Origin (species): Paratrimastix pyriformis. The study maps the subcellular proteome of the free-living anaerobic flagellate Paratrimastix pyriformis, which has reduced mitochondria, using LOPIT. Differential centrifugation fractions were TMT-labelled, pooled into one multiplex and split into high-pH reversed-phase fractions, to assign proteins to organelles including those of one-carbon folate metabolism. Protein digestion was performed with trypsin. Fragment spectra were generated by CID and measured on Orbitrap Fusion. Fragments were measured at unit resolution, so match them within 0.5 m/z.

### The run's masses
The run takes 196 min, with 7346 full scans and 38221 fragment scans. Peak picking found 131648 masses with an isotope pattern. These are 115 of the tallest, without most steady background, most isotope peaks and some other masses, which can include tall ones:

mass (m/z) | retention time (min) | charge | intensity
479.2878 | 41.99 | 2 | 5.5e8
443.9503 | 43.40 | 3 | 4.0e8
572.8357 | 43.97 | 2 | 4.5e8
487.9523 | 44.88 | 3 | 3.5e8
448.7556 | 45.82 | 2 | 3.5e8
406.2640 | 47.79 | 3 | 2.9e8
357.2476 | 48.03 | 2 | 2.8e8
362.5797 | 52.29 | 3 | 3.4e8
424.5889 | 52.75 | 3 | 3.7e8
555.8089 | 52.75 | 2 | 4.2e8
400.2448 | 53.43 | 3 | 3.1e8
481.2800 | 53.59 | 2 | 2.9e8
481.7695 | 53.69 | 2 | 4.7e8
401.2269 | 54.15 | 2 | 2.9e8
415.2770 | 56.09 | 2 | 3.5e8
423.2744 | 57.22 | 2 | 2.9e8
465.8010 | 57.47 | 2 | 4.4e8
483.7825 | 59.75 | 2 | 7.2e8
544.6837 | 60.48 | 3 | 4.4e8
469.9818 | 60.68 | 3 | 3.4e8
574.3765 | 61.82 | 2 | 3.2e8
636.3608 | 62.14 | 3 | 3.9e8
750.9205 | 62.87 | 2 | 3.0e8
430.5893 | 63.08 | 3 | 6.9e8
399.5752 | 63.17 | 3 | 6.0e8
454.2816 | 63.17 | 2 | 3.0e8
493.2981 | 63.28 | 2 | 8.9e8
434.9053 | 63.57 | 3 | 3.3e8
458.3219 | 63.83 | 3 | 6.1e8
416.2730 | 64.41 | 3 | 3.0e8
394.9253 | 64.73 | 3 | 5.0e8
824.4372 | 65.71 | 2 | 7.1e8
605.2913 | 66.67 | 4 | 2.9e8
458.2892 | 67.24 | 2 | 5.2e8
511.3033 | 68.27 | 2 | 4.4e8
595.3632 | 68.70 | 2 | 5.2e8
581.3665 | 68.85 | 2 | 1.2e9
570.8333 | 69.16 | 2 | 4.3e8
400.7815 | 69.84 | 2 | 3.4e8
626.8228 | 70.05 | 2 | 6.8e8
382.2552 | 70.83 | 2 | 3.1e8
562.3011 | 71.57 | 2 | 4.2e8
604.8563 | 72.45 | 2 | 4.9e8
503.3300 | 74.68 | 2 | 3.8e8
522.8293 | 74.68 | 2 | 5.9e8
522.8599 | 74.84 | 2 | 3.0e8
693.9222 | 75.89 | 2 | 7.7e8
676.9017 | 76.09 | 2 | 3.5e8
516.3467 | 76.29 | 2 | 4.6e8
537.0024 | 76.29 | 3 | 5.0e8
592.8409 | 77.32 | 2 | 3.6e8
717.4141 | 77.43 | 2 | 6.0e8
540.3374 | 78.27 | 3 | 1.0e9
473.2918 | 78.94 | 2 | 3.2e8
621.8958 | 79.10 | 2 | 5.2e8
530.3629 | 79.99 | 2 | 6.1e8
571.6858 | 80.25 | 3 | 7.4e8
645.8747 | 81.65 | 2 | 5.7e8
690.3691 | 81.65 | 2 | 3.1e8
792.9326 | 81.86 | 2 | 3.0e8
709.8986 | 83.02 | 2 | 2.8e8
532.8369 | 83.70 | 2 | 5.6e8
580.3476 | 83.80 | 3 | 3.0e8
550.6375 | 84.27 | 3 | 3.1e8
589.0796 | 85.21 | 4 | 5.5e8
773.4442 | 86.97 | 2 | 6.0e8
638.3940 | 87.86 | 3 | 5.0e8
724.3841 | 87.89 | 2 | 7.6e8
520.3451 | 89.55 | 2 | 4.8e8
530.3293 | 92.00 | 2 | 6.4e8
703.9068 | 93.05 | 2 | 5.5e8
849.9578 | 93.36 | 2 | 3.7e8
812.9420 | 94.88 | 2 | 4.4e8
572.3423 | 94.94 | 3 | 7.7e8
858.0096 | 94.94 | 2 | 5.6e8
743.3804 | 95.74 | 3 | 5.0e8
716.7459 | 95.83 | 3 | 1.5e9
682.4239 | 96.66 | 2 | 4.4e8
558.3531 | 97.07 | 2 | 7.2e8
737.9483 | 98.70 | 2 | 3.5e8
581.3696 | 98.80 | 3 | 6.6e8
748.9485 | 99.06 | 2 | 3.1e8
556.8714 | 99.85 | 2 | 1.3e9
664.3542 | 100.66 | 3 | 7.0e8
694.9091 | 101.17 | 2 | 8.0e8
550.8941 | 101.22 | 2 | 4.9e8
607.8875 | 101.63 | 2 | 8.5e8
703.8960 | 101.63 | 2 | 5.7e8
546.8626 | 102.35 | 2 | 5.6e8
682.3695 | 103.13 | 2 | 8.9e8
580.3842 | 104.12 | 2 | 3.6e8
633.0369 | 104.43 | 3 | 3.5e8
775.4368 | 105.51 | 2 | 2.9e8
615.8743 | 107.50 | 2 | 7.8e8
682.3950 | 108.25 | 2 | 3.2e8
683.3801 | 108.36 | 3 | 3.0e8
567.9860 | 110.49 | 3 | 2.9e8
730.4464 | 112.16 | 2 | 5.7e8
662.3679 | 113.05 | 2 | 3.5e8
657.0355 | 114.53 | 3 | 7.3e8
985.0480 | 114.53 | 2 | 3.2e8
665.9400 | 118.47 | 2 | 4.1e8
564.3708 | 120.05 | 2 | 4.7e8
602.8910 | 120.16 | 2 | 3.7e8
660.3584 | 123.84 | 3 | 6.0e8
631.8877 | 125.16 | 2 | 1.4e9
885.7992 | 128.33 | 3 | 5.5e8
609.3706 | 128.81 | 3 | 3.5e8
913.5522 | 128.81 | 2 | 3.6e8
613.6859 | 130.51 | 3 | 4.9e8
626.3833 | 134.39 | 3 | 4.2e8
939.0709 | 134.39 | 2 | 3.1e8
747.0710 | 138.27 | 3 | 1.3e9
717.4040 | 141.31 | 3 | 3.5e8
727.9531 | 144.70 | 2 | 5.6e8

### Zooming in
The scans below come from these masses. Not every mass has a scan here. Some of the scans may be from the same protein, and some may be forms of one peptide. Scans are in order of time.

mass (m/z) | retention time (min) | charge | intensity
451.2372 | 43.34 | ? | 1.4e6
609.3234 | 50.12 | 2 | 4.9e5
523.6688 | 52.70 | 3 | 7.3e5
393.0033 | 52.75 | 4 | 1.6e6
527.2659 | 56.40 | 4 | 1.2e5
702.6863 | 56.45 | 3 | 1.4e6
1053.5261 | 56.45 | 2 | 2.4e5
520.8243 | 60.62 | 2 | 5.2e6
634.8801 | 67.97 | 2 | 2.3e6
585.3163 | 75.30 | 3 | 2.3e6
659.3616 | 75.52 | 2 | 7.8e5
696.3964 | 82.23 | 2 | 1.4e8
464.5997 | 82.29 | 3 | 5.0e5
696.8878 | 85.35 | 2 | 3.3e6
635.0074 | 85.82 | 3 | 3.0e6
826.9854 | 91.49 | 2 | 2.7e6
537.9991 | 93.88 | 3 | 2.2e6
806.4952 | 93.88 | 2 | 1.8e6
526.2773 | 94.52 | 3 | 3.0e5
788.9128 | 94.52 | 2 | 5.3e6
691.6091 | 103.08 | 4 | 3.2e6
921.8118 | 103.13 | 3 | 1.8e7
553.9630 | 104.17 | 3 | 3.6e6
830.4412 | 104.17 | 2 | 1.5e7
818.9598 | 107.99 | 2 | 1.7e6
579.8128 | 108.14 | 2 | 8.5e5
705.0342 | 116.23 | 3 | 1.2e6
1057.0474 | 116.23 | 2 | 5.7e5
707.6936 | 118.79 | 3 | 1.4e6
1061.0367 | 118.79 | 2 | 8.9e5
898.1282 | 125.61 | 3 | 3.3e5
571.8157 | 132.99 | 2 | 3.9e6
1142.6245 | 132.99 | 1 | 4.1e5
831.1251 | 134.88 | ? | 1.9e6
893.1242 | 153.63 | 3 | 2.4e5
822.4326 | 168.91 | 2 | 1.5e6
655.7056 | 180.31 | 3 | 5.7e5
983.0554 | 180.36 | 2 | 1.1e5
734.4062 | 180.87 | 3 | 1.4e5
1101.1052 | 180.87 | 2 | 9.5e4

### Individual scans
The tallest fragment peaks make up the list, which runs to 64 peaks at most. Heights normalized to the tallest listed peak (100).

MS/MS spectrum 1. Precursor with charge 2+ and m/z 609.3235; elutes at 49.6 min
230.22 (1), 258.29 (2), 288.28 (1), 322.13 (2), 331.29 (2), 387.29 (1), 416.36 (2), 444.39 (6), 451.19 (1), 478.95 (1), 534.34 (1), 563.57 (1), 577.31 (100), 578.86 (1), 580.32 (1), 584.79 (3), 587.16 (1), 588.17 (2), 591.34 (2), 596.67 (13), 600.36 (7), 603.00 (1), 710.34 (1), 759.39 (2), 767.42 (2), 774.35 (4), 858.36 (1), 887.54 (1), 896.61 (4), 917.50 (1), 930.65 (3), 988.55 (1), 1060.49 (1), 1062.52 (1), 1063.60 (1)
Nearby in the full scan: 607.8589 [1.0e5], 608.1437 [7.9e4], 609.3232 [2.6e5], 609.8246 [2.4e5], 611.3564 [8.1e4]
Peak identities: 600.36: precursor-H2O^2; 444.39: b2; 774.35: y6; 896.61: b6
Suggested sequence: [+229.1629]-TIPPEEM[+15.9949]R
Assignment confidence: strong, 90%

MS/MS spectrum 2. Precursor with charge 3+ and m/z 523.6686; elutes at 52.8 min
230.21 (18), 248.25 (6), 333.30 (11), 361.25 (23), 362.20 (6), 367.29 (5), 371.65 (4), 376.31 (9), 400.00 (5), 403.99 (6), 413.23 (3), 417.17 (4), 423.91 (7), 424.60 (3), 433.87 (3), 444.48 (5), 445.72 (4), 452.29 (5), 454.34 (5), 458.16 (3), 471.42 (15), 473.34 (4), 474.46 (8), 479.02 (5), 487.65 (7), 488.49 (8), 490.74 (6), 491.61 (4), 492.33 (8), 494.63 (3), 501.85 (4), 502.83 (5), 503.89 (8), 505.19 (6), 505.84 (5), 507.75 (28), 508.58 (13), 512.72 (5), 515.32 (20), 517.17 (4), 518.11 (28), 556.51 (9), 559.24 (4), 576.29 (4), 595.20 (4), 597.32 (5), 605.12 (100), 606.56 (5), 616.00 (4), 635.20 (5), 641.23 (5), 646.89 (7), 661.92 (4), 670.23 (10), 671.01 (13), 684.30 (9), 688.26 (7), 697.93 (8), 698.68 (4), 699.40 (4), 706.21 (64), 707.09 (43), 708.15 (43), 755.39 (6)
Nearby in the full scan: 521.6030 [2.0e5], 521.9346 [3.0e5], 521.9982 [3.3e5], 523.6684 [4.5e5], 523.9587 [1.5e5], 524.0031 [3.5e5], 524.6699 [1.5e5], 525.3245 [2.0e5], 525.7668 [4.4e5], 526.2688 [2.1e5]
Peak identities: 605.12: y6^2; 361.25: b1; 333.30: a1; 376.31: y1; 556.51: y5^2
Suggested sequence: [+229.1629]-MPHQLK[+229.1629]K[+229.1629]
Assignment confidence: strong, 90%

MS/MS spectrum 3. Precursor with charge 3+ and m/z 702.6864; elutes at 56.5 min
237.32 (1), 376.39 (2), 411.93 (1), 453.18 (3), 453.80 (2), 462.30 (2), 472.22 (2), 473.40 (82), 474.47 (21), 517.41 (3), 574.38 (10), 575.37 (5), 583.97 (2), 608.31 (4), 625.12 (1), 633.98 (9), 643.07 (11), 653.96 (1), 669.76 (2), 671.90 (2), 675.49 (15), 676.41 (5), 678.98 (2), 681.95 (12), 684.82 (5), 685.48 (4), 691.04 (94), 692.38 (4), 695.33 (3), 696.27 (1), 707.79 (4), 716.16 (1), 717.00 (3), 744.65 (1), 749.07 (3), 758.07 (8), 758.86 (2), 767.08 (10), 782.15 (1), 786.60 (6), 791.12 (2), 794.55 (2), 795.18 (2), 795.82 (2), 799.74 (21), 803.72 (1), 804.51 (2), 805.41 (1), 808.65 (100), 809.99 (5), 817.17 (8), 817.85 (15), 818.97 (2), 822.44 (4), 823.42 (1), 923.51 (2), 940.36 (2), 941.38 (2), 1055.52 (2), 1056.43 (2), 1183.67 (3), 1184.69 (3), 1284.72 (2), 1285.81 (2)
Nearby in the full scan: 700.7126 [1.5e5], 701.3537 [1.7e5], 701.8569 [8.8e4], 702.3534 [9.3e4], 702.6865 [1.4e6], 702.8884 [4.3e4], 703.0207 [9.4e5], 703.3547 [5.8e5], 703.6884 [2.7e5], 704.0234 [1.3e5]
Peak identities: 808.65: b14-H2O^2; 473.40: y2; 474.47: y2+i; 675.49: y4; 817.85: b14^2; 643.07: b11^2; 767.08: b13^2; 574.38: y3; 633.98: b11-H2O^2; 758.07: b13-H2O^2; 575.37: y3+i; 676.41: y4+i; 608.31: b4; 1183.67: b10; 695.33: b5; 1055.52: b9; 376.39: y1; 1284.72: b11; 940.36: b8; 1285.81: b11+i; 696.27: b5+i
Suggested sequence: [+229.1629]-GASYSSGTDQTM[+15.9949]TTPK[+229.1629]
Assignment confidence: very strong, 99%

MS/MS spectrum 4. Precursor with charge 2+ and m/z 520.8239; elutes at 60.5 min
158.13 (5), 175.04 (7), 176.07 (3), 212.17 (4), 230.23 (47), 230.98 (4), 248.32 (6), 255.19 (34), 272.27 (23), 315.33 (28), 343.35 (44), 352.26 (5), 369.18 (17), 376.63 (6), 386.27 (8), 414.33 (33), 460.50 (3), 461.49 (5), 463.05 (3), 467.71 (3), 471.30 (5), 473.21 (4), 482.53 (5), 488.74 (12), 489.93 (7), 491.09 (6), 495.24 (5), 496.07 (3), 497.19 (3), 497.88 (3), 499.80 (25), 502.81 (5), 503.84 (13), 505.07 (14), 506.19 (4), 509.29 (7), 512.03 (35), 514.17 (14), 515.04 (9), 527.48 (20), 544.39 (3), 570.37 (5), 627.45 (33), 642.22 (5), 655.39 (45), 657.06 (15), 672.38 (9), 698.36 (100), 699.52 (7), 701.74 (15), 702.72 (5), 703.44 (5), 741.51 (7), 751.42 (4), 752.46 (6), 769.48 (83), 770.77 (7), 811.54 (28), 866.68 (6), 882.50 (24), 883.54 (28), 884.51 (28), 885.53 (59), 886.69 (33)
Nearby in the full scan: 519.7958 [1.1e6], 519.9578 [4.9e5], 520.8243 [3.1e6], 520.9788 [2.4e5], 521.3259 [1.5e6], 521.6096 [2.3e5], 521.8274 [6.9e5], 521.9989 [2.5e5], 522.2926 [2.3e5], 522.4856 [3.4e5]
Peak identities: 698.36: y6; 769.48: b5; 655.39: b4; 343.35: b1; 512.03: precursor-H2O^2; 414.33: b2; 627.45: y5; 315.33: a1; 272.27: y2; 527.48: b3; 369.18: y3-NH3; 514.17: y4; 386.27: y3 or a2; 175.04: y1; 741.51: a5; 699.52: y6+i; 509.29: b3-H2O; 866.68: b6; 752.46: b5-NH3; 158.13: y1-NH3; 751.42: b5-H2O
Suggested sequence: [+229.1629]-IAIQNPR
Assignment confidence: strong, 95%

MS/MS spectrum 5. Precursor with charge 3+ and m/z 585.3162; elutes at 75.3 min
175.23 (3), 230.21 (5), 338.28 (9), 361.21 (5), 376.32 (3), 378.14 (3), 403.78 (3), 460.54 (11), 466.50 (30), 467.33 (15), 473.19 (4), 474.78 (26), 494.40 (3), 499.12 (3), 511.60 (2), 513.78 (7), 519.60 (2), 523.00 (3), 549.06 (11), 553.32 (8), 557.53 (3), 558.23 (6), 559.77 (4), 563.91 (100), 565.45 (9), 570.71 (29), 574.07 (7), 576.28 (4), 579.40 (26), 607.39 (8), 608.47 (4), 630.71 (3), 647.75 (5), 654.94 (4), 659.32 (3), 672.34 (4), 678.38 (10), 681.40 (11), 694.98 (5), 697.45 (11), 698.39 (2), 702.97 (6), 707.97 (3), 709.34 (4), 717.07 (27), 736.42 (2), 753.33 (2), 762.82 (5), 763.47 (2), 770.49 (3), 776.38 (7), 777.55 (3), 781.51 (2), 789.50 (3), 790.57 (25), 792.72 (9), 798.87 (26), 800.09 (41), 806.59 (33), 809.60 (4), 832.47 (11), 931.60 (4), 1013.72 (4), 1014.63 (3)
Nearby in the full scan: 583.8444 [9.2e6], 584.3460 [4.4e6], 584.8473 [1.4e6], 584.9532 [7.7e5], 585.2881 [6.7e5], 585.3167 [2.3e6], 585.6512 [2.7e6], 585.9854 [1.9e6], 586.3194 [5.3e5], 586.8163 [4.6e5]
Peak identities: 806.59: y7; 717.07: b11^2; 474.78: b6^2; 579.40: a3; 790.57: b12^2; 697.45: y12^2; 460.54: b2; 681.40: b10^2; 678.38: b4; 792.72: b5; 607.39: b3; 574.07: b8^2; 376.32: y3-NH3; 175.23: y1; 494.40: y4
Suggested sequence: [+229.1629]-MVFANRPTNTAFR
Assignment confidence: very strong, 99%

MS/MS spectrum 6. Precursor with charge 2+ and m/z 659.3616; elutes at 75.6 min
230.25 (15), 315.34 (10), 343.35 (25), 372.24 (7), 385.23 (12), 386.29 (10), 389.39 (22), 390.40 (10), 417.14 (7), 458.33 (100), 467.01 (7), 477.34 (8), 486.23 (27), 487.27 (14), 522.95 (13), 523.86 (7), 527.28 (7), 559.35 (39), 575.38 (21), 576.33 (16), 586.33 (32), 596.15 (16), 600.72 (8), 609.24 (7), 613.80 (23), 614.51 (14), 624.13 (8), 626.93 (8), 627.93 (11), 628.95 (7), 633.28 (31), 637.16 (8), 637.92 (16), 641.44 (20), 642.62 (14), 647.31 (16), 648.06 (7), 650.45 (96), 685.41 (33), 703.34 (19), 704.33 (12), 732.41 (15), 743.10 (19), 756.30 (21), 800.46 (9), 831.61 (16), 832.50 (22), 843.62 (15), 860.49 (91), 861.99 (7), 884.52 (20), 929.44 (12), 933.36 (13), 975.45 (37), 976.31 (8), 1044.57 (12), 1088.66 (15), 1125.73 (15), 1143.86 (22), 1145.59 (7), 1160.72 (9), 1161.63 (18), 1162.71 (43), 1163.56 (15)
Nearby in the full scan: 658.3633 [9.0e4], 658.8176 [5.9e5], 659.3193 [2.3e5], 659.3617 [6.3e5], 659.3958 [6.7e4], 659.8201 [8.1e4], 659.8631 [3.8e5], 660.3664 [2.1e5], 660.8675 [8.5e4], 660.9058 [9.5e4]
Peak identities: 458.33: b2; 650.45: precursor-H2O^2; 860.49: y7; 975.45: y8; 685.41: b4; 586.33: b3; 633.28: y5; 343.35: b1; 884.52: b6; 732.41: y6; 1044.57: b7; 315.34: a1; 976.31: y8+i; 417.14: y3-NH3
Suggested sequence: [+229.1629]-IDQVAQC[+57.0215]VR
Assignment confidence: very strong, 99%

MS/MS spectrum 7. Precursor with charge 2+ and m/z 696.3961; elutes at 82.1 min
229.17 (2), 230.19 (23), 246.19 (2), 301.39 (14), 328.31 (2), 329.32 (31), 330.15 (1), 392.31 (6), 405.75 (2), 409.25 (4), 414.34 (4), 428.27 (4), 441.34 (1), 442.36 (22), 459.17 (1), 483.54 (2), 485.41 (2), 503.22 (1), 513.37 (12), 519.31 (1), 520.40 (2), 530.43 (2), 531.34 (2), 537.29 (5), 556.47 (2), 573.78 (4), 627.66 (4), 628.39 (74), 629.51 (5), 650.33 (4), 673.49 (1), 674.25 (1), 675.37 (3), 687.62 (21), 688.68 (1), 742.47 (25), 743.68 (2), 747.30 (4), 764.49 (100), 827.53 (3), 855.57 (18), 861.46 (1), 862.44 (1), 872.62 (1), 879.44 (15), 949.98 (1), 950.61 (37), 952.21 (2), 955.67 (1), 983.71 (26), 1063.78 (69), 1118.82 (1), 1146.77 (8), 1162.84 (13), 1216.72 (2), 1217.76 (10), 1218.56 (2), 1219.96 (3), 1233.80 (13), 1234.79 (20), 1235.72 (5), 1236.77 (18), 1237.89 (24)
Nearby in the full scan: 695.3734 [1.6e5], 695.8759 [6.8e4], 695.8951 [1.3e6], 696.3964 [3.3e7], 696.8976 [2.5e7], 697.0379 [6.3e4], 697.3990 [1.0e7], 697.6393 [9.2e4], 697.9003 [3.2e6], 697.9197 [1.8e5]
Peak identities: 764.49: y6; 628.39: b4; 1063.78: y9; 950.61: y8; 329.32: b1; 983.71: b7; 742.47: b5; 442.36: b2; 687.62: precursor-H2O^2; 855.57: b6; 879.44: y7; 301.39: a1; 513.37: b3; 1217.76: b9; 1146.77: b8; 392.31: y3-NH3; 629.51: b4+i; 537.29: y4; 414.34: a2; 747.30: y6-NH3; 409.25: y3; 650.33: y5; 827.53: a6; 520.40: y4-NH3; 229.17: y2-NH3; 1218.56: b9+i
Suggested sequence: [+229.1629]-VIADNIQYAR
Assignment confidence: very strong, 99%

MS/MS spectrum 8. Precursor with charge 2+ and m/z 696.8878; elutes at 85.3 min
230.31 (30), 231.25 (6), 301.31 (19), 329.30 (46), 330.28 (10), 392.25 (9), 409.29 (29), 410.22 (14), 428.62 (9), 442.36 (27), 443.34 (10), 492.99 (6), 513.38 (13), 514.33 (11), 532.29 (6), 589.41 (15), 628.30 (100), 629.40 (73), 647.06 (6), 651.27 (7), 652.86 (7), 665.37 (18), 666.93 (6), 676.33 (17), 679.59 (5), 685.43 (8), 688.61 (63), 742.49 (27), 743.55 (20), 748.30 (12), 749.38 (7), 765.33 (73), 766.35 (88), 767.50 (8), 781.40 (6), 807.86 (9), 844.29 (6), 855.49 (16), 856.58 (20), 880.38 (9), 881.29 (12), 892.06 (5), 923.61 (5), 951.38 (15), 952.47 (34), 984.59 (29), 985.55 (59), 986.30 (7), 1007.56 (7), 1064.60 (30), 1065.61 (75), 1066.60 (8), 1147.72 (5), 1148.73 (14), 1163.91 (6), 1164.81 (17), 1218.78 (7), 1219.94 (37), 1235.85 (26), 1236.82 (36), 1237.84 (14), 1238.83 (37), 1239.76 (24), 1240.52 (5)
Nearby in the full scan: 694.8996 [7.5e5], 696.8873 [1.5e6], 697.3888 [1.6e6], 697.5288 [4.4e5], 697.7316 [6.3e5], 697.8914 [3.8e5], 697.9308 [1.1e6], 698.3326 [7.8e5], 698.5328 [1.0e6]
Against scan 7, this peptide measures about 0.98 Da heavier. Shared peaks include that scan's b1, b2, b3, b4, b5, b6 and y3.
Peak identities: 628.30: b4; 765.33: y6; 329.30: b1; 1064.60: y9; 984.59: b7; 409.29: y3; 442.36: b2; 742.49: b5; 301.31: a1; 855.49: b6; 951.38: y8; 513.38: b3; 443.34: b2+i; 880.38: y7; 392.25: y3-NH3; 1218.78: b9; 651.27: y5; 1147.72: b8
Suggested sequence: [+229.1629]-VIADNIQ[+0.9840]YAR
Assignment confidence: strong, 95%

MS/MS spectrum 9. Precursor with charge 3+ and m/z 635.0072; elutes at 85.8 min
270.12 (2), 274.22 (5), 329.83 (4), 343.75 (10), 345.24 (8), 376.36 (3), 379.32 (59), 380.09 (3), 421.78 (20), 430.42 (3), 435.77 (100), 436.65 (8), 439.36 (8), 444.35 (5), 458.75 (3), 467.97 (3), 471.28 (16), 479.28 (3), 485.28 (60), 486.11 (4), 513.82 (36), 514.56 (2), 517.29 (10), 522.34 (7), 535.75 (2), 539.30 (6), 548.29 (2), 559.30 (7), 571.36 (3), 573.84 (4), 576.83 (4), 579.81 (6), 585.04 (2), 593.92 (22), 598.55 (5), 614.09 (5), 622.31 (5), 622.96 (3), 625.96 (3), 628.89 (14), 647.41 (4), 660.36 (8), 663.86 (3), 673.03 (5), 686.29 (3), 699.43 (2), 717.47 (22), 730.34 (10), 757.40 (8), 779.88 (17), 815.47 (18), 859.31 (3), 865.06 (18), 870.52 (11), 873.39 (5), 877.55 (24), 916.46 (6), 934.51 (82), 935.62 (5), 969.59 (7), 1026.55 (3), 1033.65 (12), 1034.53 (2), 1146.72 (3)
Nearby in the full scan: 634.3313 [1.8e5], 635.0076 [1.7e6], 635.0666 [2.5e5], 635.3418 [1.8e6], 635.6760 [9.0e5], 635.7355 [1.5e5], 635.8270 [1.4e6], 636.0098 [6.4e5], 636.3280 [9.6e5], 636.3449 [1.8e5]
Peak identities: 435.77: b6^2; 934.51: y9; 485.28: b7^2; 379.32: b5^2; 513.82: b8^2; 877.55: y8; 717.47: y7; 593.92: b9^2; 815.47: b14^2; 865.06: b15^2; 779.88: b13^2; 1033.65: y10; 870.52: b6; 343.75: b4^2; 730.34: b12^2; 517.29: y10^2; 439.36: y8^2; 660.36: y6; 757.40: b5; 345.24: y3; 559.30: y5; 969.59: b7; 916.46: y9-H2O; 539.30: b3; 622.31: b10^2; 673.03: b11^2; 444.35: y4; 274.22: y2; 935.62: y9+i; 573.84: y11^2; 467.97: y9^2; 1026.55: b8; 1146.72: y11; 699.43: y7-H2O; 1034.53: y10+i
Suggested sequence: [+229.1629]-THAFALVGC[+57.0215]GTDVAVR
Assignment confidence: very strong, 99%

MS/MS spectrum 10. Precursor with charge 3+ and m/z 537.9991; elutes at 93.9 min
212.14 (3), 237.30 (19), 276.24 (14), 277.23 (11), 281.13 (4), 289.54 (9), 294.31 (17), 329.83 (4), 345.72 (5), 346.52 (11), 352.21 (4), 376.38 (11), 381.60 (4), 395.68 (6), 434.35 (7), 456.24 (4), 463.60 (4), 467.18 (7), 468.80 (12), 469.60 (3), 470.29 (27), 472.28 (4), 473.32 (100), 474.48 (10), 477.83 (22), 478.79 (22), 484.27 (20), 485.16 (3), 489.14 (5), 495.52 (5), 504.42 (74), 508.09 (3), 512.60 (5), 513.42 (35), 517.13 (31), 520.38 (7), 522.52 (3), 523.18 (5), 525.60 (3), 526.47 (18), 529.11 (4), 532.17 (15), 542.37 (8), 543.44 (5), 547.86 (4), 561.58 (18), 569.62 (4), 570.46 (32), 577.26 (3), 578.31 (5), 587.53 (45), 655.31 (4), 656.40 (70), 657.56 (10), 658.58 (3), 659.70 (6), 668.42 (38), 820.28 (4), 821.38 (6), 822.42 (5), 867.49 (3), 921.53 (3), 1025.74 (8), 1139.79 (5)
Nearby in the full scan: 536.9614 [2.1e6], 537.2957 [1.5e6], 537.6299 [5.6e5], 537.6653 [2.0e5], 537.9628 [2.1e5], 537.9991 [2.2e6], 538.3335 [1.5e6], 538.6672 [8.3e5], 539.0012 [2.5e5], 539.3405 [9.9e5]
Peak identities: 473.32: y2; 504.42: b8-H2O^2; 656.40: b4; 587.53: y3; 513.42: b8^2; 570.46: b9^2; 478.79: y7^2; 477.83: b7^2; 237.30: y2^2; 561.58: b9-H2O^2; 526.47: y8-H2O^2 or b3-NH3; 294.31: y3^2; 532.17: precursor-H2O^3; 468.80: b7-H2O^2; 376.38: y1; 474.48: y2+i; 657.56: b4+i; 1025.74: b8; 434.35: b6^2; 1139.79: b9; 329.83: y4^2; 867.49: b6
Suggested sequence: [+229.1629]-VTLLPNSANPK[+229.1629]
Assignment confidence: very strong, 99%

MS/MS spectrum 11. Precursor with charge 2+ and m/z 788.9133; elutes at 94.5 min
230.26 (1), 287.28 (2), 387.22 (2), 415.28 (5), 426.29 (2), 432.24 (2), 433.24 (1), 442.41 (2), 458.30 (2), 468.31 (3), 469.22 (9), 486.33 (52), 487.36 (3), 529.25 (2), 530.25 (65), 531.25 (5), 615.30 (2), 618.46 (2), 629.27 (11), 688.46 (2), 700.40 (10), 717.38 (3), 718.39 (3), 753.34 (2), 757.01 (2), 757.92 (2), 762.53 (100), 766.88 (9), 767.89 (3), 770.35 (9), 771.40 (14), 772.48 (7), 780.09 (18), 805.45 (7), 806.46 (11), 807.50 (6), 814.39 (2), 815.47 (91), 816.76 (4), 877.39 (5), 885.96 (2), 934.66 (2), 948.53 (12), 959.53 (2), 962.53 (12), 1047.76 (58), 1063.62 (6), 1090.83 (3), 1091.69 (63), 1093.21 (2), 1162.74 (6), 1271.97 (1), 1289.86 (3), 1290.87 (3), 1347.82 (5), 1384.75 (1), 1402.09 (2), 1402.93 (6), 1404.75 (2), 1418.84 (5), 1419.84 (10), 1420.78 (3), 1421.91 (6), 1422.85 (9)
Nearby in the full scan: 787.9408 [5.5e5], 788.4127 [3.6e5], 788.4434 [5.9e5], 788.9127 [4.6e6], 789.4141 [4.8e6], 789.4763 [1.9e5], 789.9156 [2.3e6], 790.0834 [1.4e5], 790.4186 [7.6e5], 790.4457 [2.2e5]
Peak identities: 762.53: y6; 815.47: b6; 530.25: b3; 1091.69: b8; 1047.76: y9; 486.33: y4; 780.09: precursor-H2O^2; 948.53: y8; 962.53: b7; 629.27: b4; 700.40: b5; 469.22: y4-NH3; 1402.93: b11; 1162.74: y10; 1063.62: a8; 877.39: y7; 415.28: b2; 531.25: b3+i; 1289.86: b10; 468.31: y4-H2O; 487.36: y4+i; 387.22: a2; 287.28: b1; 1384.75: b11-H2O
Suggested sequence: [+229.1629]-GQDVADFEPTLR
Assignment confidence: very strong, 99%

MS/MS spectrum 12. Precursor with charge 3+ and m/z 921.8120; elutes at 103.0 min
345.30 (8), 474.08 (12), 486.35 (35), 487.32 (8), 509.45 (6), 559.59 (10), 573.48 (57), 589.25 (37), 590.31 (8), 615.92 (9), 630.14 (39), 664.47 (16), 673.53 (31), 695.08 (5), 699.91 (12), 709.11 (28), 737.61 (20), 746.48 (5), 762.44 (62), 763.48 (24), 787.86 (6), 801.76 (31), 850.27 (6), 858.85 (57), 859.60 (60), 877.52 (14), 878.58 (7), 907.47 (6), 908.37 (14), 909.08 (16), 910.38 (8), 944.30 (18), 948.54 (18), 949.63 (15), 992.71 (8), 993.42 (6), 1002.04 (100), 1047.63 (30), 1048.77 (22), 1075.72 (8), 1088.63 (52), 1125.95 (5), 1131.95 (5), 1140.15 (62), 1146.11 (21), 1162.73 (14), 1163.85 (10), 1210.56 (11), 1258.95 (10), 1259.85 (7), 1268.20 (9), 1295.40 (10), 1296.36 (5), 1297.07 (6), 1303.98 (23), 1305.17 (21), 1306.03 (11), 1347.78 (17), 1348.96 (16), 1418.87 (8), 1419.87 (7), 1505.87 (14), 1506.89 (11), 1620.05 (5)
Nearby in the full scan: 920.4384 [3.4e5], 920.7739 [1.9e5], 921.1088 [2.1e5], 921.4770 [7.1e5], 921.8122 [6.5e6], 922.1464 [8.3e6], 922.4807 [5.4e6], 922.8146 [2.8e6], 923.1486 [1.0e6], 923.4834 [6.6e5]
Relative to scan 11, this peptide measures about 1186.60 Da heavier. Shared peaks include scan 11's y4, y6, y7, y8, y9 and y10.
Peak identities: 762.44: y6; 858.85: b12^2; 573.48: b6^2; 630.14: b7^2; 589.25: b3; 486.35: y4; 673.53: b8^2; 801.76: b11^2; 1047.63: y9; 709.11: b9^2; 763.48: y6+i; 1048.77: y9+i; 737.61: b10^2; 948.54: y8; 944.30: b14^2; 1347.78: y12; 1348.96: y12+i; 1505.87: y14; 908.37: b13^2; 1162.73: y10; 877.52: y7; 474.08: b4^2; 1506.89: y14+i; 1210.56: y20^2; 1163.85: y10+i; 1295.40: b20^2; 1418.87: y13; 590.31: b3+i; 992.71: b15-H2O^2; 487.32: y4+i; 345.30: b1; 1419.87: y13+i; 878.58: y7+i; 509.45: b5^2
Suggested sequence: [+229.1629]-DEDK[+229.1629]AQISAGQDVADFEPTLR
Assignment confidence: very strong, 99%

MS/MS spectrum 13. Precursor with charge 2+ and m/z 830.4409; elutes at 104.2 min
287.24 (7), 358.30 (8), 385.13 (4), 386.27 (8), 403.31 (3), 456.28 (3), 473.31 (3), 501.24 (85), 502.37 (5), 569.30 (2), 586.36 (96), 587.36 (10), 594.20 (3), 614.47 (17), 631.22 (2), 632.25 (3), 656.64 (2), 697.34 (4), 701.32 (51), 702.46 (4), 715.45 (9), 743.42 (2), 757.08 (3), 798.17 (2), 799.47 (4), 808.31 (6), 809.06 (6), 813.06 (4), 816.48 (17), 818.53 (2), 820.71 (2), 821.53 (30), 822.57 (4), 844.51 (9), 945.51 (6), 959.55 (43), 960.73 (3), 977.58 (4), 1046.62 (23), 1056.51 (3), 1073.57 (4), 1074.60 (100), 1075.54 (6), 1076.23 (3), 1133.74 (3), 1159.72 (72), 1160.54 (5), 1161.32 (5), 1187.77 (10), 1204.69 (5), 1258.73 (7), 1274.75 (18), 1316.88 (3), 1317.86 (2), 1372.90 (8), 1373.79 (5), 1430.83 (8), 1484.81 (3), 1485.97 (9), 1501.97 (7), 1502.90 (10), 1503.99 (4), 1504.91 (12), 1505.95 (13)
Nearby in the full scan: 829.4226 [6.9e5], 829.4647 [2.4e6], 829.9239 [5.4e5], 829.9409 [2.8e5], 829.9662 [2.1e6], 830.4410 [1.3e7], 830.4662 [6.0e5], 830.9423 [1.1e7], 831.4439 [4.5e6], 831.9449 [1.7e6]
Peak identities: 1074.60: b8; 586.36: y5; 501.24: b3; 1159.72: y10; 701.32: y6; 959.55: b7; 821.53: precursor-H2O^2; 1046.62: y9; 1274.75: y11; 816.48: y7; 614.47: b4; 1187.77: b9; 587.36: y5+i; 1485.97: b12; 715.45: b5; 844.51: b6; 1372.90: b11; 386.27: b2; 358.30: a2; 1258.73: b10; 287.24: b1; 945.51: y8; 1075.54: b8+i; 1160.54: y10+i; 502.37: b3+i; 702.46: y6+i; 799.47: y7-NH3; 1056.51: b8-H2O; 456.28: y4-NH3; 960.73: b7+i
Suggested sequence: [+229.1629]-GVDITEDDIANIR
Assignment confidence: very strong, 99%

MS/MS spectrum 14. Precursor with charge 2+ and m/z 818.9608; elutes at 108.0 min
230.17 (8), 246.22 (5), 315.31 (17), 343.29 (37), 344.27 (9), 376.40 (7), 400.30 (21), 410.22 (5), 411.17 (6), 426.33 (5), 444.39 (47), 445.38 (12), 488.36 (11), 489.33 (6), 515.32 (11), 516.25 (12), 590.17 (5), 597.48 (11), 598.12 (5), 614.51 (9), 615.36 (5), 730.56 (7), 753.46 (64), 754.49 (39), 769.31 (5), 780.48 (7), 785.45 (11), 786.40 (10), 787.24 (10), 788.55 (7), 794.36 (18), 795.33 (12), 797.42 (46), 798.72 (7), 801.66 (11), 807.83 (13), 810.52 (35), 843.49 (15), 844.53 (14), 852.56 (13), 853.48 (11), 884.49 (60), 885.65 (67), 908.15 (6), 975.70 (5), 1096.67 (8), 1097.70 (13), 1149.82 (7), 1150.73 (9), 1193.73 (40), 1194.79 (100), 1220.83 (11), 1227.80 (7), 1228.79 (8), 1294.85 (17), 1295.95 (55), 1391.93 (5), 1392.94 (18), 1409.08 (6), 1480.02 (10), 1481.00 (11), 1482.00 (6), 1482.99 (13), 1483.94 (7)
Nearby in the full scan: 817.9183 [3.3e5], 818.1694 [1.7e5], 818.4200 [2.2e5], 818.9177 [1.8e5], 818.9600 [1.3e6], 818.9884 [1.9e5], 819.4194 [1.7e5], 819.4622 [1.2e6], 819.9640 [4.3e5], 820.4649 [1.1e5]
Peak identities: 753.46: b5; 884.49: y8; 444.39: b2; 1193.73: y11; 754.49: b5+i; 343.29: b1; 1294.85: y12; 315.31: a1; 852.56: b6; 445.38: b2+i; 597.48: y11^2; 488.36: y4; 785.45: y7; 1096.67: y10; 1149.82: b9; 246.22: y2; 426.33: b2-H2O; 1391.93: b11
Suggested sequence: [+229.1629]-ITPPDVPAELEAR
Assignment confidence: very strong, 99%

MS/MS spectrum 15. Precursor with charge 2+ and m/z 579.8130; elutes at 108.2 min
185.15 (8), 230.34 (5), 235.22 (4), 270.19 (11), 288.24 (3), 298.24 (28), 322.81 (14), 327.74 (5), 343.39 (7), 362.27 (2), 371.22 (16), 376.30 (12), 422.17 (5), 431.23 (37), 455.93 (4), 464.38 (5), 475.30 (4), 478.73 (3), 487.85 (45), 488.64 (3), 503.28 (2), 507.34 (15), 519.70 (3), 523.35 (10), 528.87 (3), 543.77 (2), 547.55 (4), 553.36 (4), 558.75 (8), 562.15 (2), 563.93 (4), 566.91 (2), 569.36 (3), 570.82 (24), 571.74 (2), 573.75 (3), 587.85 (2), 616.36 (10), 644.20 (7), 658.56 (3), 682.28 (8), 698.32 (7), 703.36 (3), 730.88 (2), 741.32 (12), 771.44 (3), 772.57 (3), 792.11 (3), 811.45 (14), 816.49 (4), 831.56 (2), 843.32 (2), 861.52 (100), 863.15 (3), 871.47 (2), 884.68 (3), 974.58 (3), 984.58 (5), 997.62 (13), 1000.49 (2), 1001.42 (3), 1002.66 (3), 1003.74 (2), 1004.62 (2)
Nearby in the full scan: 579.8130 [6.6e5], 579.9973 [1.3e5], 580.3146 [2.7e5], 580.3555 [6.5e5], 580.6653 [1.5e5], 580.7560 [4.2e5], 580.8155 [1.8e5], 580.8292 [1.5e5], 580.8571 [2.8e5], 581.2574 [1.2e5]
Peak identities: 861.52: y7; 487.85: y8^2; 431.23: y7^2; 298.24: b3; 570.82: precursor-H2O^2; 270.19: a3 or y2-H2O; 523.35: y9^2; 185.15: b2; 984.58: b9; 772.57: b7; 974.58: y8; 288.24: y2; 871.47: b8
Suggested sequence: [+42.0106]-AALPTM[+15.9949]EVLR
Assignment confidence: strong, 95%

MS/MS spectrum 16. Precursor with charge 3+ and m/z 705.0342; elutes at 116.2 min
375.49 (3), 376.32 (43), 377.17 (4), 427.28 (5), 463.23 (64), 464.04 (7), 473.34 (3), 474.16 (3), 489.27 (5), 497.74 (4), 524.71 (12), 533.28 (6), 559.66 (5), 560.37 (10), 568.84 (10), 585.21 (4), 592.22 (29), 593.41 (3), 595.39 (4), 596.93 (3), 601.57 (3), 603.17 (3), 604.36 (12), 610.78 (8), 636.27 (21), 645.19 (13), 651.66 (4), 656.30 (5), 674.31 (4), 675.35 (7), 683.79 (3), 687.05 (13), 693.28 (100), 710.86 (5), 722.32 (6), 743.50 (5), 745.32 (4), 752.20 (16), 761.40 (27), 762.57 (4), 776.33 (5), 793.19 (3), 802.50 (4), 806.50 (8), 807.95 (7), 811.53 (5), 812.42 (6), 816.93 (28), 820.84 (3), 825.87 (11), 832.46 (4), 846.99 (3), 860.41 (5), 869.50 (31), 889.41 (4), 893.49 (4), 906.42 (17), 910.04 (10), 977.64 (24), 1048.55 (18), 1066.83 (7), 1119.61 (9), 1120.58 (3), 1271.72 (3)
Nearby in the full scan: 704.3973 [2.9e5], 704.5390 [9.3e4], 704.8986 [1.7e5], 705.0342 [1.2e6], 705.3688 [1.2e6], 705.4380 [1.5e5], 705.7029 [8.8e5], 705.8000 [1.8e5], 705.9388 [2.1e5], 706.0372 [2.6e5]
Peak identities: 693.28: y4; 463.23: y2; 376.32: y1; 869.50: b17^2; 592.22: y3; 816.93: b16-H2O^2; 761.40: b15^2 or y13^2; 977.64: b9 or y7-NH3; 1048.55: b10; 906.42: b8; 752.20: y13-H2O^2 or b15-H2O^2; 645.19: b13-H2O^2; 524.71: b10^2; 604.36: y10^2; 825.87: b16^2; 910.04: y16-H2O^2; 568.84: y9^2; 1119.61: b11; 610.78: b12^2; 806.50: y5; 464.04: y2+i; 675.35: y4-H2O; 722.32: b6; 776.33: b7-NH3; 710.86: b14^2; 811.53: y14^2; 893.49: y6; 377.17: y1+i; 889.41: b8-NH3; 1120.58: b11+i
Suggested sequence: FENTTEALAAATSLTESK[+229.1629]
Assignment confidence: very strong, 99%

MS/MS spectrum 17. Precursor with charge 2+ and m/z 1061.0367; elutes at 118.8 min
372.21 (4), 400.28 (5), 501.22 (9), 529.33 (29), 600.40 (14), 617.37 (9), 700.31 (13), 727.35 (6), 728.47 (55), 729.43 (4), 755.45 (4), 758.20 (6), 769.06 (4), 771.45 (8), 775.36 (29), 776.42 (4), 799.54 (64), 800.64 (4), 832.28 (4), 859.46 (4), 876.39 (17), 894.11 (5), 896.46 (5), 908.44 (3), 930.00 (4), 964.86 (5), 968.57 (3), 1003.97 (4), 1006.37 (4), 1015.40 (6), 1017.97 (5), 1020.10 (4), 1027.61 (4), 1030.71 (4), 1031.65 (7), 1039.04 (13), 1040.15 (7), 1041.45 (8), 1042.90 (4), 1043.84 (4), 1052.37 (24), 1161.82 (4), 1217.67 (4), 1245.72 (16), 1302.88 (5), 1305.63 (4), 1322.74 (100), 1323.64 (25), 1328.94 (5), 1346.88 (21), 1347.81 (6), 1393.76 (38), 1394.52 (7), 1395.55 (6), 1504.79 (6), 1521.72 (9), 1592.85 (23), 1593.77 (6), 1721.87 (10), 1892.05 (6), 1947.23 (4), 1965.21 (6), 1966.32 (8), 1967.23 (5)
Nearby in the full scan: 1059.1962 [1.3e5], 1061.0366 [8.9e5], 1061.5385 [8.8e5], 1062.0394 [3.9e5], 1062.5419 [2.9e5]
Peak identities: 1322.74: y10; 799.54: b6; 728.47: b5; 1393.76: y11; 529.33: b3; 775.36: y6; 1323.64: y10+i; 1052.37: precursor-H2O^2; 1592.85: y13; 1346.88: b10; 876.39: y7; 1245.72: b9; 600.40: b4; 1721.87: y14; 1521.72: y12; 771.45: a6; 1031.65: a8; 1593.77: y13+i; 1504.79: y12-NH3; 1347.81: b10+i; 400.28: b2; 896.46: b7; 859.46: y7-NH3; 776.42: y6+i; 1217.67: a9; 1305.63: y10-NH3; 800.64: b6+i; 729.43: b5+i; 372.21: a2
Suggested sequence: [+229.1629]-GLEAQAPYWTPLTC[+57.0215]ER
Assignment confidence: very strong, 99%

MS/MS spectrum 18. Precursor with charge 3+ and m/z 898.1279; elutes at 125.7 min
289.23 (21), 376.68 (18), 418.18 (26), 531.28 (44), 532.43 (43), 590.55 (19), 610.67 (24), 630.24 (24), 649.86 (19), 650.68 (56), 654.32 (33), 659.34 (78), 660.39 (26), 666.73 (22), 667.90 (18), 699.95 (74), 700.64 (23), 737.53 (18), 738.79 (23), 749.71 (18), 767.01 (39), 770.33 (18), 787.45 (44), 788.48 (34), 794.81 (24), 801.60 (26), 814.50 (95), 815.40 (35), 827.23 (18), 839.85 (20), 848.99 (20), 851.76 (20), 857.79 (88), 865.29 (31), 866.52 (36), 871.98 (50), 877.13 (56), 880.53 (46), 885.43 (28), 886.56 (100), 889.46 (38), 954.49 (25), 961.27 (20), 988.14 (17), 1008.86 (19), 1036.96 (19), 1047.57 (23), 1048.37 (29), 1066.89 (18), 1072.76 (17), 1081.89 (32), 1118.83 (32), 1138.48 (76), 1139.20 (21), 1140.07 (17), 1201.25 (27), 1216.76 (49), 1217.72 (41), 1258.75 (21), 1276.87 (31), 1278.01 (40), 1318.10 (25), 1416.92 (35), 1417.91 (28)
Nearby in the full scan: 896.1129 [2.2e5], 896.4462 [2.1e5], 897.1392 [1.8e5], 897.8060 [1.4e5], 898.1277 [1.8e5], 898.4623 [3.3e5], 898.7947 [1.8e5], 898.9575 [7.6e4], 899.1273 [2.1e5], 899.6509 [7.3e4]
Peak identities: 814.50: b6; 659.34: y5; 1138.48: b20^2; 699.95: b12-H2O^2; 1216.76: b10; 531.28: y4; 787.45: y6; 1217.72: b10+i; 815.40: b6+i; 1416.92: b12; 1081.89: b19^2; 1417.91: b12+i; 418.18: y3; 660.39: y5+i; 1047.57: y8; 738.79: y13^2; 289.23: y2; 737.53: b13^2; 770.33: y6-NH3; 1072.76: b19-H2O^2
Suggested sequence: [+229.1629]-VDALGESTDVTVGTAM[+15.9949]LQQLENR
Assignment confidence: very strong, 99%

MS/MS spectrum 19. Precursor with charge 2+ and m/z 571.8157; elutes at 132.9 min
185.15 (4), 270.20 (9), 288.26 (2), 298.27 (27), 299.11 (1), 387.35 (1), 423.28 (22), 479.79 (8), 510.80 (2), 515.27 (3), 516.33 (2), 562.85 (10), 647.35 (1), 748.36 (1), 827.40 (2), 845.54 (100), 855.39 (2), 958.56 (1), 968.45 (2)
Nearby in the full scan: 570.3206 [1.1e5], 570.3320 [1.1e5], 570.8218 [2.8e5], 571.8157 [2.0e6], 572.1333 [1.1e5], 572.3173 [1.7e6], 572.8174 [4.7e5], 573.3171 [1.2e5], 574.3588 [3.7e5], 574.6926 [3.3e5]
Against scan 15, this peptide measures about 15.99 Da lighter. The peaks in common include that scan's b2, b3 and y2. Moved by the same mass, divided by the ion's charge: that scan's y7 to 845.54, y7^2 to 423.28, y8^2 to 479.79, y9^2 to 515.27.
Peak identities: 845.54: y7; 298.27: b3; 423.28: y7^2; 562.85: precursor-H2O^2; 270.20: a3 or y2-H2O; 479.79: y8^2; 185.15: b2; 515.27: y9^2; 288.26: y2; 387.35: y3
Suggested sequence: [+42.0106]-AALPTMEVLR
Assignment confidence: very strong, 99%

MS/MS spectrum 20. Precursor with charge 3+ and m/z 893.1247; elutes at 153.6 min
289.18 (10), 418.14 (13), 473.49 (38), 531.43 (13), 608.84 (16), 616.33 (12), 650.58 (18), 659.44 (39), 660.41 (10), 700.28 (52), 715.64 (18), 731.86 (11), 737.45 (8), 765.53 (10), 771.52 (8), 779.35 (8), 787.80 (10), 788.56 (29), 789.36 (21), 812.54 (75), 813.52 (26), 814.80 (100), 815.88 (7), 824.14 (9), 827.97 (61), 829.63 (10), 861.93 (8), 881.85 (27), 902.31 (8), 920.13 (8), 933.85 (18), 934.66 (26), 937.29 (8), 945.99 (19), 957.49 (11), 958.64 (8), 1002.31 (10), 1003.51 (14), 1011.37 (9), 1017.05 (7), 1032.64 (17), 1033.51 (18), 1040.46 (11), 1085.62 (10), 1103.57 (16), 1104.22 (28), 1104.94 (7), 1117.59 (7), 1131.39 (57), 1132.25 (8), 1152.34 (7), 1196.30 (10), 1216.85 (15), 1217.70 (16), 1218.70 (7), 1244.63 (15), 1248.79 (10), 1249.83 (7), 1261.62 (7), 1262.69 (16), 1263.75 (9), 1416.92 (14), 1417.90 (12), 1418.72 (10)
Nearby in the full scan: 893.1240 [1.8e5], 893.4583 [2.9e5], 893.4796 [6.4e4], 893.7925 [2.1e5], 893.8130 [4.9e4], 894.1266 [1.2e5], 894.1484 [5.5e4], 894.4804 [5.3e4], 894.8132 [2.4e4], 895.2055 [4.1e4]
Against scan 18, the neutral mass is about 15.01 Da lighter. Recurring here: that scan's b10, b12, b13^2, y2, y3 and y4. Shifted by that mass: that scan's y8 to 1032.64.
Peak identities: 814.80: b15-H2O^2 or b6; 700.28: b12-H2O^2; 659.44: b11^2; 788.56: y6; 650.58: b11-H2O^2; 1032.64: y8; 1103.57: y9; 1216.85: b10; 1416.92: b12; 531.43: y4; 418.14: y3; 1417.90: b12+i; 731.86: y13^2; 289.18: y2; 1085.62: y9-H2O; 779.35: b14-H2O^2; 737.45: b13^2; 771.52: y6-NH3; 1261.62: y11
Suggested sequence: [+229.1629]-VDALGESTDVTVGTAMLQQ[+0.9840]LENR
Assignment confidence: strong, 85%
Next best: [+229.1629]-VDALGESTDVTVGTAMLQ[+0.9840]QLENR (very weak, 10%)
The doubt is over which residue is modified.

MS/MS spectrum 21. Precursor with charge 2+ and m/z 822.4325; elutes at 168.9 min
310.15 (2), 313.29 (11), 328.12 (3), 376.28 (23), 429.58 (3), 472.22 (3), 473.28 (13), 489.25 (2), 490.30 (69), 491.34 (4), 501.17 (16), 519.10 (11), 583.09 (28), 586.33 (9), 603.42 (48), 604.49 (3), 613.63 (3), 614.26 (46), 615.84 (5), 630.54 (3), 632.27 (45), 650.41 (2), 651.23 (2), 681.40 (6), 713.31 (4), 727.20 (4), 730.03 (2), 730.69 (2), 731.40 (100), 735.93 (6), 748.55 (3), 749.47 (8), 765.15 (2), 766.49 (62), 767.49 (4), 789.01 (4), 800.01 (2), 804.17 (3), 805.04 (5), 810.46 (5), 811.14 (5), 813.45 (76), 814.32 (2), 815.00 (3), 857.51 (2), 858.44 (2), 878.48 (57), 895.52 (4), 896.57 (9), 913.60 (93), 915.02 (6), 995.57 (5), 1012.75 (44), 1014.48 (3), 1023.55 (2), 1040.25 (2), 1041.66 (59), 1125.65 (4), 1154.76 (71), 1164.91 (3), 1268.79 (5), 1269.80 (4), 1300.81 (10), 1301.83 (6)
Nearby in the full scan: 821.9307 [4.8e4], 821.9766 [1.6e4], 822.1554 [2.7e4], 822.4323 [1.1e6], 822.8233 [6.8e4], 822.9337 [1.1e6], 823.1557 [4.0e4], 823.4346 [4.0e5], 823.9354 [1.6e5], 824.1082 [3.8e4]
Peak identities: 731.40: b6; 913.60: y5; 813.45: precursor-H2O^2; 1154.76: b9; 490.30: y2; 766.49: y4; 1041.66: b8; 878.48: b7; 603.42: y3; 614.26: b5-H2O or y8^2; 632.27: b5; 1012.75: y6; 376.28: y1; 501.17: b4-H2O; 473.28: y2-NH3; 519.10: b4; 896.57: y5-NH3; 586.33: y3-NH3; 749.47: y4-NH3; 735.93: y10^2; 995.57: y6-NH3; 767.49: y4+i; 713.31: b6-H2O; 1125.65: y7; 895.52: y5-H2O; 604.49: y3+i; 748.55: y4-H2O; 1023.55: b8-H2O
Suggested sequence: [+42.0106]-MEDTLVFYLNK[+229.1629]
Assignment confidence: very strong, 99%

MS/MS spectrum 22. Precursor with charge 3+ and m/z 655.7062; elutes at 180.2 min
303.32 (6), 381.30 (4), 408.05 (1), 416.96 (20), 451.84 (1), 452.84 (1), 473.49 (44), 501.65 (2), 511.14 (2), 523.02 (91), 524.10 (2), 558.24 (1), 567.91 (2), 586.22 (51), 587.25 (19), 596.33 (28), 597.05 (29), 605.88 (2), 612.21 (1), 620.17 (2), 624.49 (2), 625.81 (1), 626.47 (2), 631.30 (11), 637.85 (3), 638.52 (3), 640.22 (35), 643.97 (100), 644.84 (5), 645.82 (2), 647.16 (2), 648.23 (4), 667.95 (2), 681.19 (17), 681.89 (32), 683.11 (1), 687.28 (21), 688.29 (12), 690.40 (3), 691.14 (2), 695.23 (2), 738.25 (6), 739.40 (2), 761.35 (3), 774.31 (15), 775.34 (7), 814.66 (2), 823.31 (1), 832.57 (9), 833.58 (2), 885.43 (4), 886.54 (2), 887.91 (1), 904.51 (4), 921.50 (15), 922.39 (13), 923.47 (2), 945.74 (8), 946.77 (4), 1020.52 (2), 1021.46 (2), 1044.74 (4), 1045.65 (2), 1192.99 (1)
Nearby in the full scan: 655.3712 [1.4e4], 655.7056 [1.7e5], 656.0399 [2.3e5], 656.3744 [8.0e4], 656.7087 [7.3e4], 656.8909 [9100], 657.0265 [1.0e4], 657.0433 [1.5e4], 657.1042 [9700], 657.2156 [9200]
Peak identities: 523.02: b8^2; 586.22: y5; 473.49: a3; 640.22: b10^2; 681.89: b11-H2O^2; 596.33: b9^2; 687.28: y6; 416.96: b6^2; 587.25: y5+i; 921.50: y8; 774.31: y7; 832.57: b6; 945.74: b7; 775.34: y7+i; 303.32: y2; 1044.74: b8; 904.51: y8-NH3; 946.77: b7+i; 690.40: b11^2; 761.35: b5; 511.14: y9^2; 1045.65: b8+i; 833.58: b6+i; 1020.52: y9
Suggested sequence: [+229.1629]-IASFIALVFSTPADQR
Assignment confidence: very strong, 99%

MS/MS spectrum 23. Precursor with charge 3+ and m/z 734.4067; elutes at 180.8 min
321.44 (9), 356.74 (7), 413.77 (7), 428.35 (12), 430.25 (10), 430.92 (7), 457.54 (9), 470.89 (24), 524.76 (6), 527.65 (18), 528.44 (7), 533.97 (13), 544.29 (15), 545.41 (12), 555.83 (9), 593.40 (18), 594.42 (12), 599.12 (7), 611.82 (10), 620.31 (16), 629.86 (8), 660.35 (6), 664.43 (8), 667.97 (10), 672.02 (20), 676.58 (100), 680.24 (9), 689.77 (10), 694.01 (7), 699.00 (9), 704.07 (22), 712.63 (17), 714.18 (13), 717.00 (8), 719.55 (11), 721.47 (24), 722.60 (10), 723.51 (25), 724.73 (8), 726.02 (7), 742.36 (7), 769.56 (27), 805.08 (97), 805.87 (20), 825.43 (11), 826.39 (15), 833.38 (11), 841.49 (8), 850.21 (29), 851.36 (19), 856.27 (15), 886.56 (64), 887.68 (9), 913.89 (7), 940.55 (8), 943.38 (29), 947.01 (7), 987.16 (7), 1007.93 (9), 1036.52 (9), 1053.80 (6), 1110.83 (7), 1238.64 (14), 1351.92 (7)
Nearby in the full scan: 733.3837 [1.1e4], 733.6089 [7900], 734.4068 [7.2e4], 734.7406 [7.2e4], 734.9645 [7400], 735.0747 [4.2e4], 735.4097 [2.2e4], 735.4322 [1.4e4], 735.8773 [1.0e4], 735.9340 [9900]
Peak identities: 676.58: b11^2; 805.08: b14^2; 886.56: b15^2; 850.21: y8; 943.38: b16^2; 769.56: b13^2; 721.47: y7; 851.36: y8+i; 593.40: y5; 712.63: b5; 620.31: b10^2; 544.29: b3; 1238.64: b10; 825.43: b6; 833.38: y8-NH3; 430.25: y4 or b2; 722.60: y7+i; 1036.52: b8-NH3; 555.83: b9^2; 664.43: y6; 940.55: b7; 1110.83: b9; 1351.92: b11; 356.74: b5^2; 1053.80: b8
Suggested sequence: [+229.1629]-SINPAIDLGQIEGAYLQGL
Assignment confidence: very strong, 98%

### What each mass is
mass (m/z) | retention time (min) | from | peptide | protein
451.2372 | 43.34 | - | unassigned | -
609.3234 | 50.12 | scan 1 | [+229.1629]-TIPPEEM[+15.9949]R | Nucleolar protein 58 (A0ABQ8URK7)
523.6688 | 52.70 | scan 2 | [+229.1629]-MPHQLK[+229.1629]K[+229.1629] | Nucleolar protein 58 (A0ABQ8URK7)
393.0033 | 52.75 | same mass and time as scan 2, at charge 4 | [+229.1629]-MPHQLK[+229.1629]K[+229.1629] | Nucleolar protein 58 (A0ABQ8URK7)
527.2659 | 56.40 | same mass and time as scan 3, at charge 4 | [+229.1629]-GASYSSGTDQTM[+15.9949]TTPK[+229.1629] | Nucleolar protein 58 (A0ABQ8URK7)
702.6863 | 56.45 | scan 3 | [+229.1629]-GASYSSGTDQTM[+15.9949]TTPK[+229.1629] | Nucleolar protein 58 (A0ABQ8URK7)
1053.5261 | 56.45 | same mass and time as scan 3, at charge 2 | [+229.1629]-GASYSSGTDQTM[+15.9949]TTPK[+229.1629] | Nucleolar protein 58 (A0ABQ8URK7)
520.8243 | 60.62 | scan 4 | [+229.1629]-IAIQNPR | Xanthine dehydrogenase (A0ABQ8USU5)
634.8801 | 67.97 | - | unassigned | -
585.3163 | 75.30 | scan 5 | [+229.1629]-MVFANRPTNTAFR | Xanthine dehydrogenase (A0ABQ8USU5)
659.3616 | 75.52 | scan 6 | [+229.1629]-IDQVAQC[+57.0215]VR | 26S proteasome non-ATPase regulatory subunit 13 A (A0ABQ8UW10)
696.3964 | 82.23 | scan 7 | [+229.1629]-VIADNIQYAR | Nucleolar protein 58 (A0ABQ8URK7)
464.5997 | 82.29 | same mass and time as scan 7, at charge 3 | [+229.1629]-VIADNIQYAR | Nucleolar protein 58 (A0ABQ8URK7)
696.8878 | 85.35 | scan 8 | [+229.1629]-VIADNIQ[+0.9840]YAR | Nucleolar protein 58 (A0ABQ8URK7)
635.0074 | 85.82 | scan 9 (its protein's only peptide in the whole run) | [+229.1629]-THAFALVGC[+57.0215]GTDVAVR | F-box domain-containing protein (A0ABQ8UM63) (rests on one peptide)
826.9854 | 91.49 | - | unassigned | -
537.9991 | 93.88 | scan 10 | [+229.1629]-VTLLPNSANPK[+229.1629] | Xanthine dehydrogenase (A0ABQ8USU5)
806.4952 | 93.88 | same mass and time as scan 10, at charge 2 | [+229.1629]-VTLLPNSANPK[+229.1629] | Xanthine dehydrogenase (A0ABQ8USU5)
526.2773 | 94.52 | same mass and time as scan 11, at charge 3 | [+229.1629]-GQDVADFEPTLR | Nucleolar protein 58 (A0ABQ8URK7)
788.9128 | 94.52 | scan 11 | [+229.1629]-GQDVADFEPTLR | Nucleolar protein 58 (A0ABQ8URK7)
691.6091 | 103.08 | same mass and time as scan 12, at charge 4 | [+229.1629]-DEDK[+229.1629]AQISAGQDVADFEPTLR | Nucleolar protein 58 (A0ABQ8URK7)
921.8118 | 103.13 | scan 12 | [+229.1629]-DEDK[+229.1629]AQISAGQDVADFEPTLR | Nucleolar protein 58 (A0ABQ8URK7)
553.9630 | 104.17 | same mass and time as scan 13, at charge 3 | [+229.1629]-GVDITEDDIANIR | Nucleolar protein 58 (A0ABQ8URK7)
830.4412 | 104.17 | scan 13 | [+229.1629]-GVDITEDDIANIR | Nucleolar protein 58 (A0ABQ8URK7)
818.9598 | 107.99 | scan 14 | [+229.1629]-ITPPDVPAELEAR | Xanthine dehydrogenase (A0ABQ8USU5)
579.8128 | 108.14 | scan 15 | [+42.0106]-AALPTM[+15.9949]EVLR | 26S proteasome non-ATPase regulatory subunit 13 A (A0ABQ8UW10)
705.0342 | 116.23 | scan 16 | FENTTEALAAATSLTESK[+229.1629] | Nucleolar protein 58 (A0ABQ8URK7)
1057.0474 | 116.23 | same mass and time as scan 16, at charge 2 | FENTTEALAAATSLTESK[+229.1629] | Nucleolar protein 58 (A0ABQ8URK7)
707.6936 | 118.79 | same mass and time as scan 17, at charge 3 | [+229.1629]-GLEAQAPYWTPLTC[+57.0215]ER | Xanthine dehydrogenase (A0ABQ8USU5)
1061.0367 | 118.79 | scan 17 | [+229.1629]-GLEAQAPYWTPLTC[+57.0215]ER | Xanthine dehydrogenase (A0ABQ8USU5)
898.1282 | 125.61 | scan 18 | [+229.1629]-VDALGESTDVTVGTAM[+15.9949]LQQLENR | Nucleolar protein 58 (A0ABQ8URK7)
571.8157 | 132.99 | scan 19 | [+42.0106]-AALPTMEVLR | 26S proteasome non-ATPase regulatory subunit 13 A (A0ABQ8UW10)
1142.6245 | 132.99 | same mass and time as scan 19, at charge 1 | [+42.0106]-AALPTMEVLR | 26S proteasome non-ATPase regulatory subunit 13 A (A0ABQ8UW10)
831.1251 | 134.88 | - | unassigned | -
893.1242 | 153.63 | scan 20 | [+229.1629]-VDALGESTDVTVGTAMLQQ[+0.9840]LENR (site uncertain) | Nucleolar protein 58 (A0ABQ8URK7)
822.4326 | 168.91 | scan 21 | [+42.0106]-MEDTLVFYLNK[+229.1629] | Xanthine dehydrogenase (A0ABQ8USU5)
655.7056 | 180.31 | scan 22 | [+229.1629]-IASFIALVFSTPADQR | 26S proteasome non-ATPase regulatory subunit 13 A (A0ABQ8UW10)
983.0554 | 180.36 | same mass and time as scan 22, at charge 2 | [+229.1629]-IASFIALVFSTPADQR | 26S proteasome non-ATPase regulatory subunit 13 A (A0ABQ8UW10)
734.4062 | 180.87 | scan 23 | [+229.1629]-SINPAIDLGQIEGAYLQGL | Xanthine dehydrogenase (A0ABQ8USU5)
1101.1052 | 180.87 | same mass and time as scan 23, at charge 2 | [+229.1629]-SINPAIDLGQIEGAYLQGL | Xanthine dehydrogenase (A0ABQ8USU5)

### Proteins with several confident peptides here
- Scans 1, 2, 3, 7, 8, 11, 12, 13, 16, 18 and 20: 9 peptides of Nucleolar protein 58 (PAPYR_4660, A0ABQ8URK7). These scans cover residues 20-40, 45-69, 123-130, 191-200, 237-249, 366-388 and 416-431 of its 445 residues.
- Scans 4, 5, 10, 14, 17, 21 and 23: 7 peptides of Xanthine dehydrogenase (PAPYR_3035, A0ABQ8USU5). These scans cover residues 1-11, 14-20, 194-206, 903-915, 1268-1286, 1324-1334 and 1369-1384 of its 1432 residues.
- Scans 6, 15, 19 and 22: 3 peptides of 26S proteasome non-ATPase regulatory subunit 13 A (PAPYR_327, A0ABQ8UW10). These scans cover residues 2-11, 272-287 and 322-330 of its 835 residues.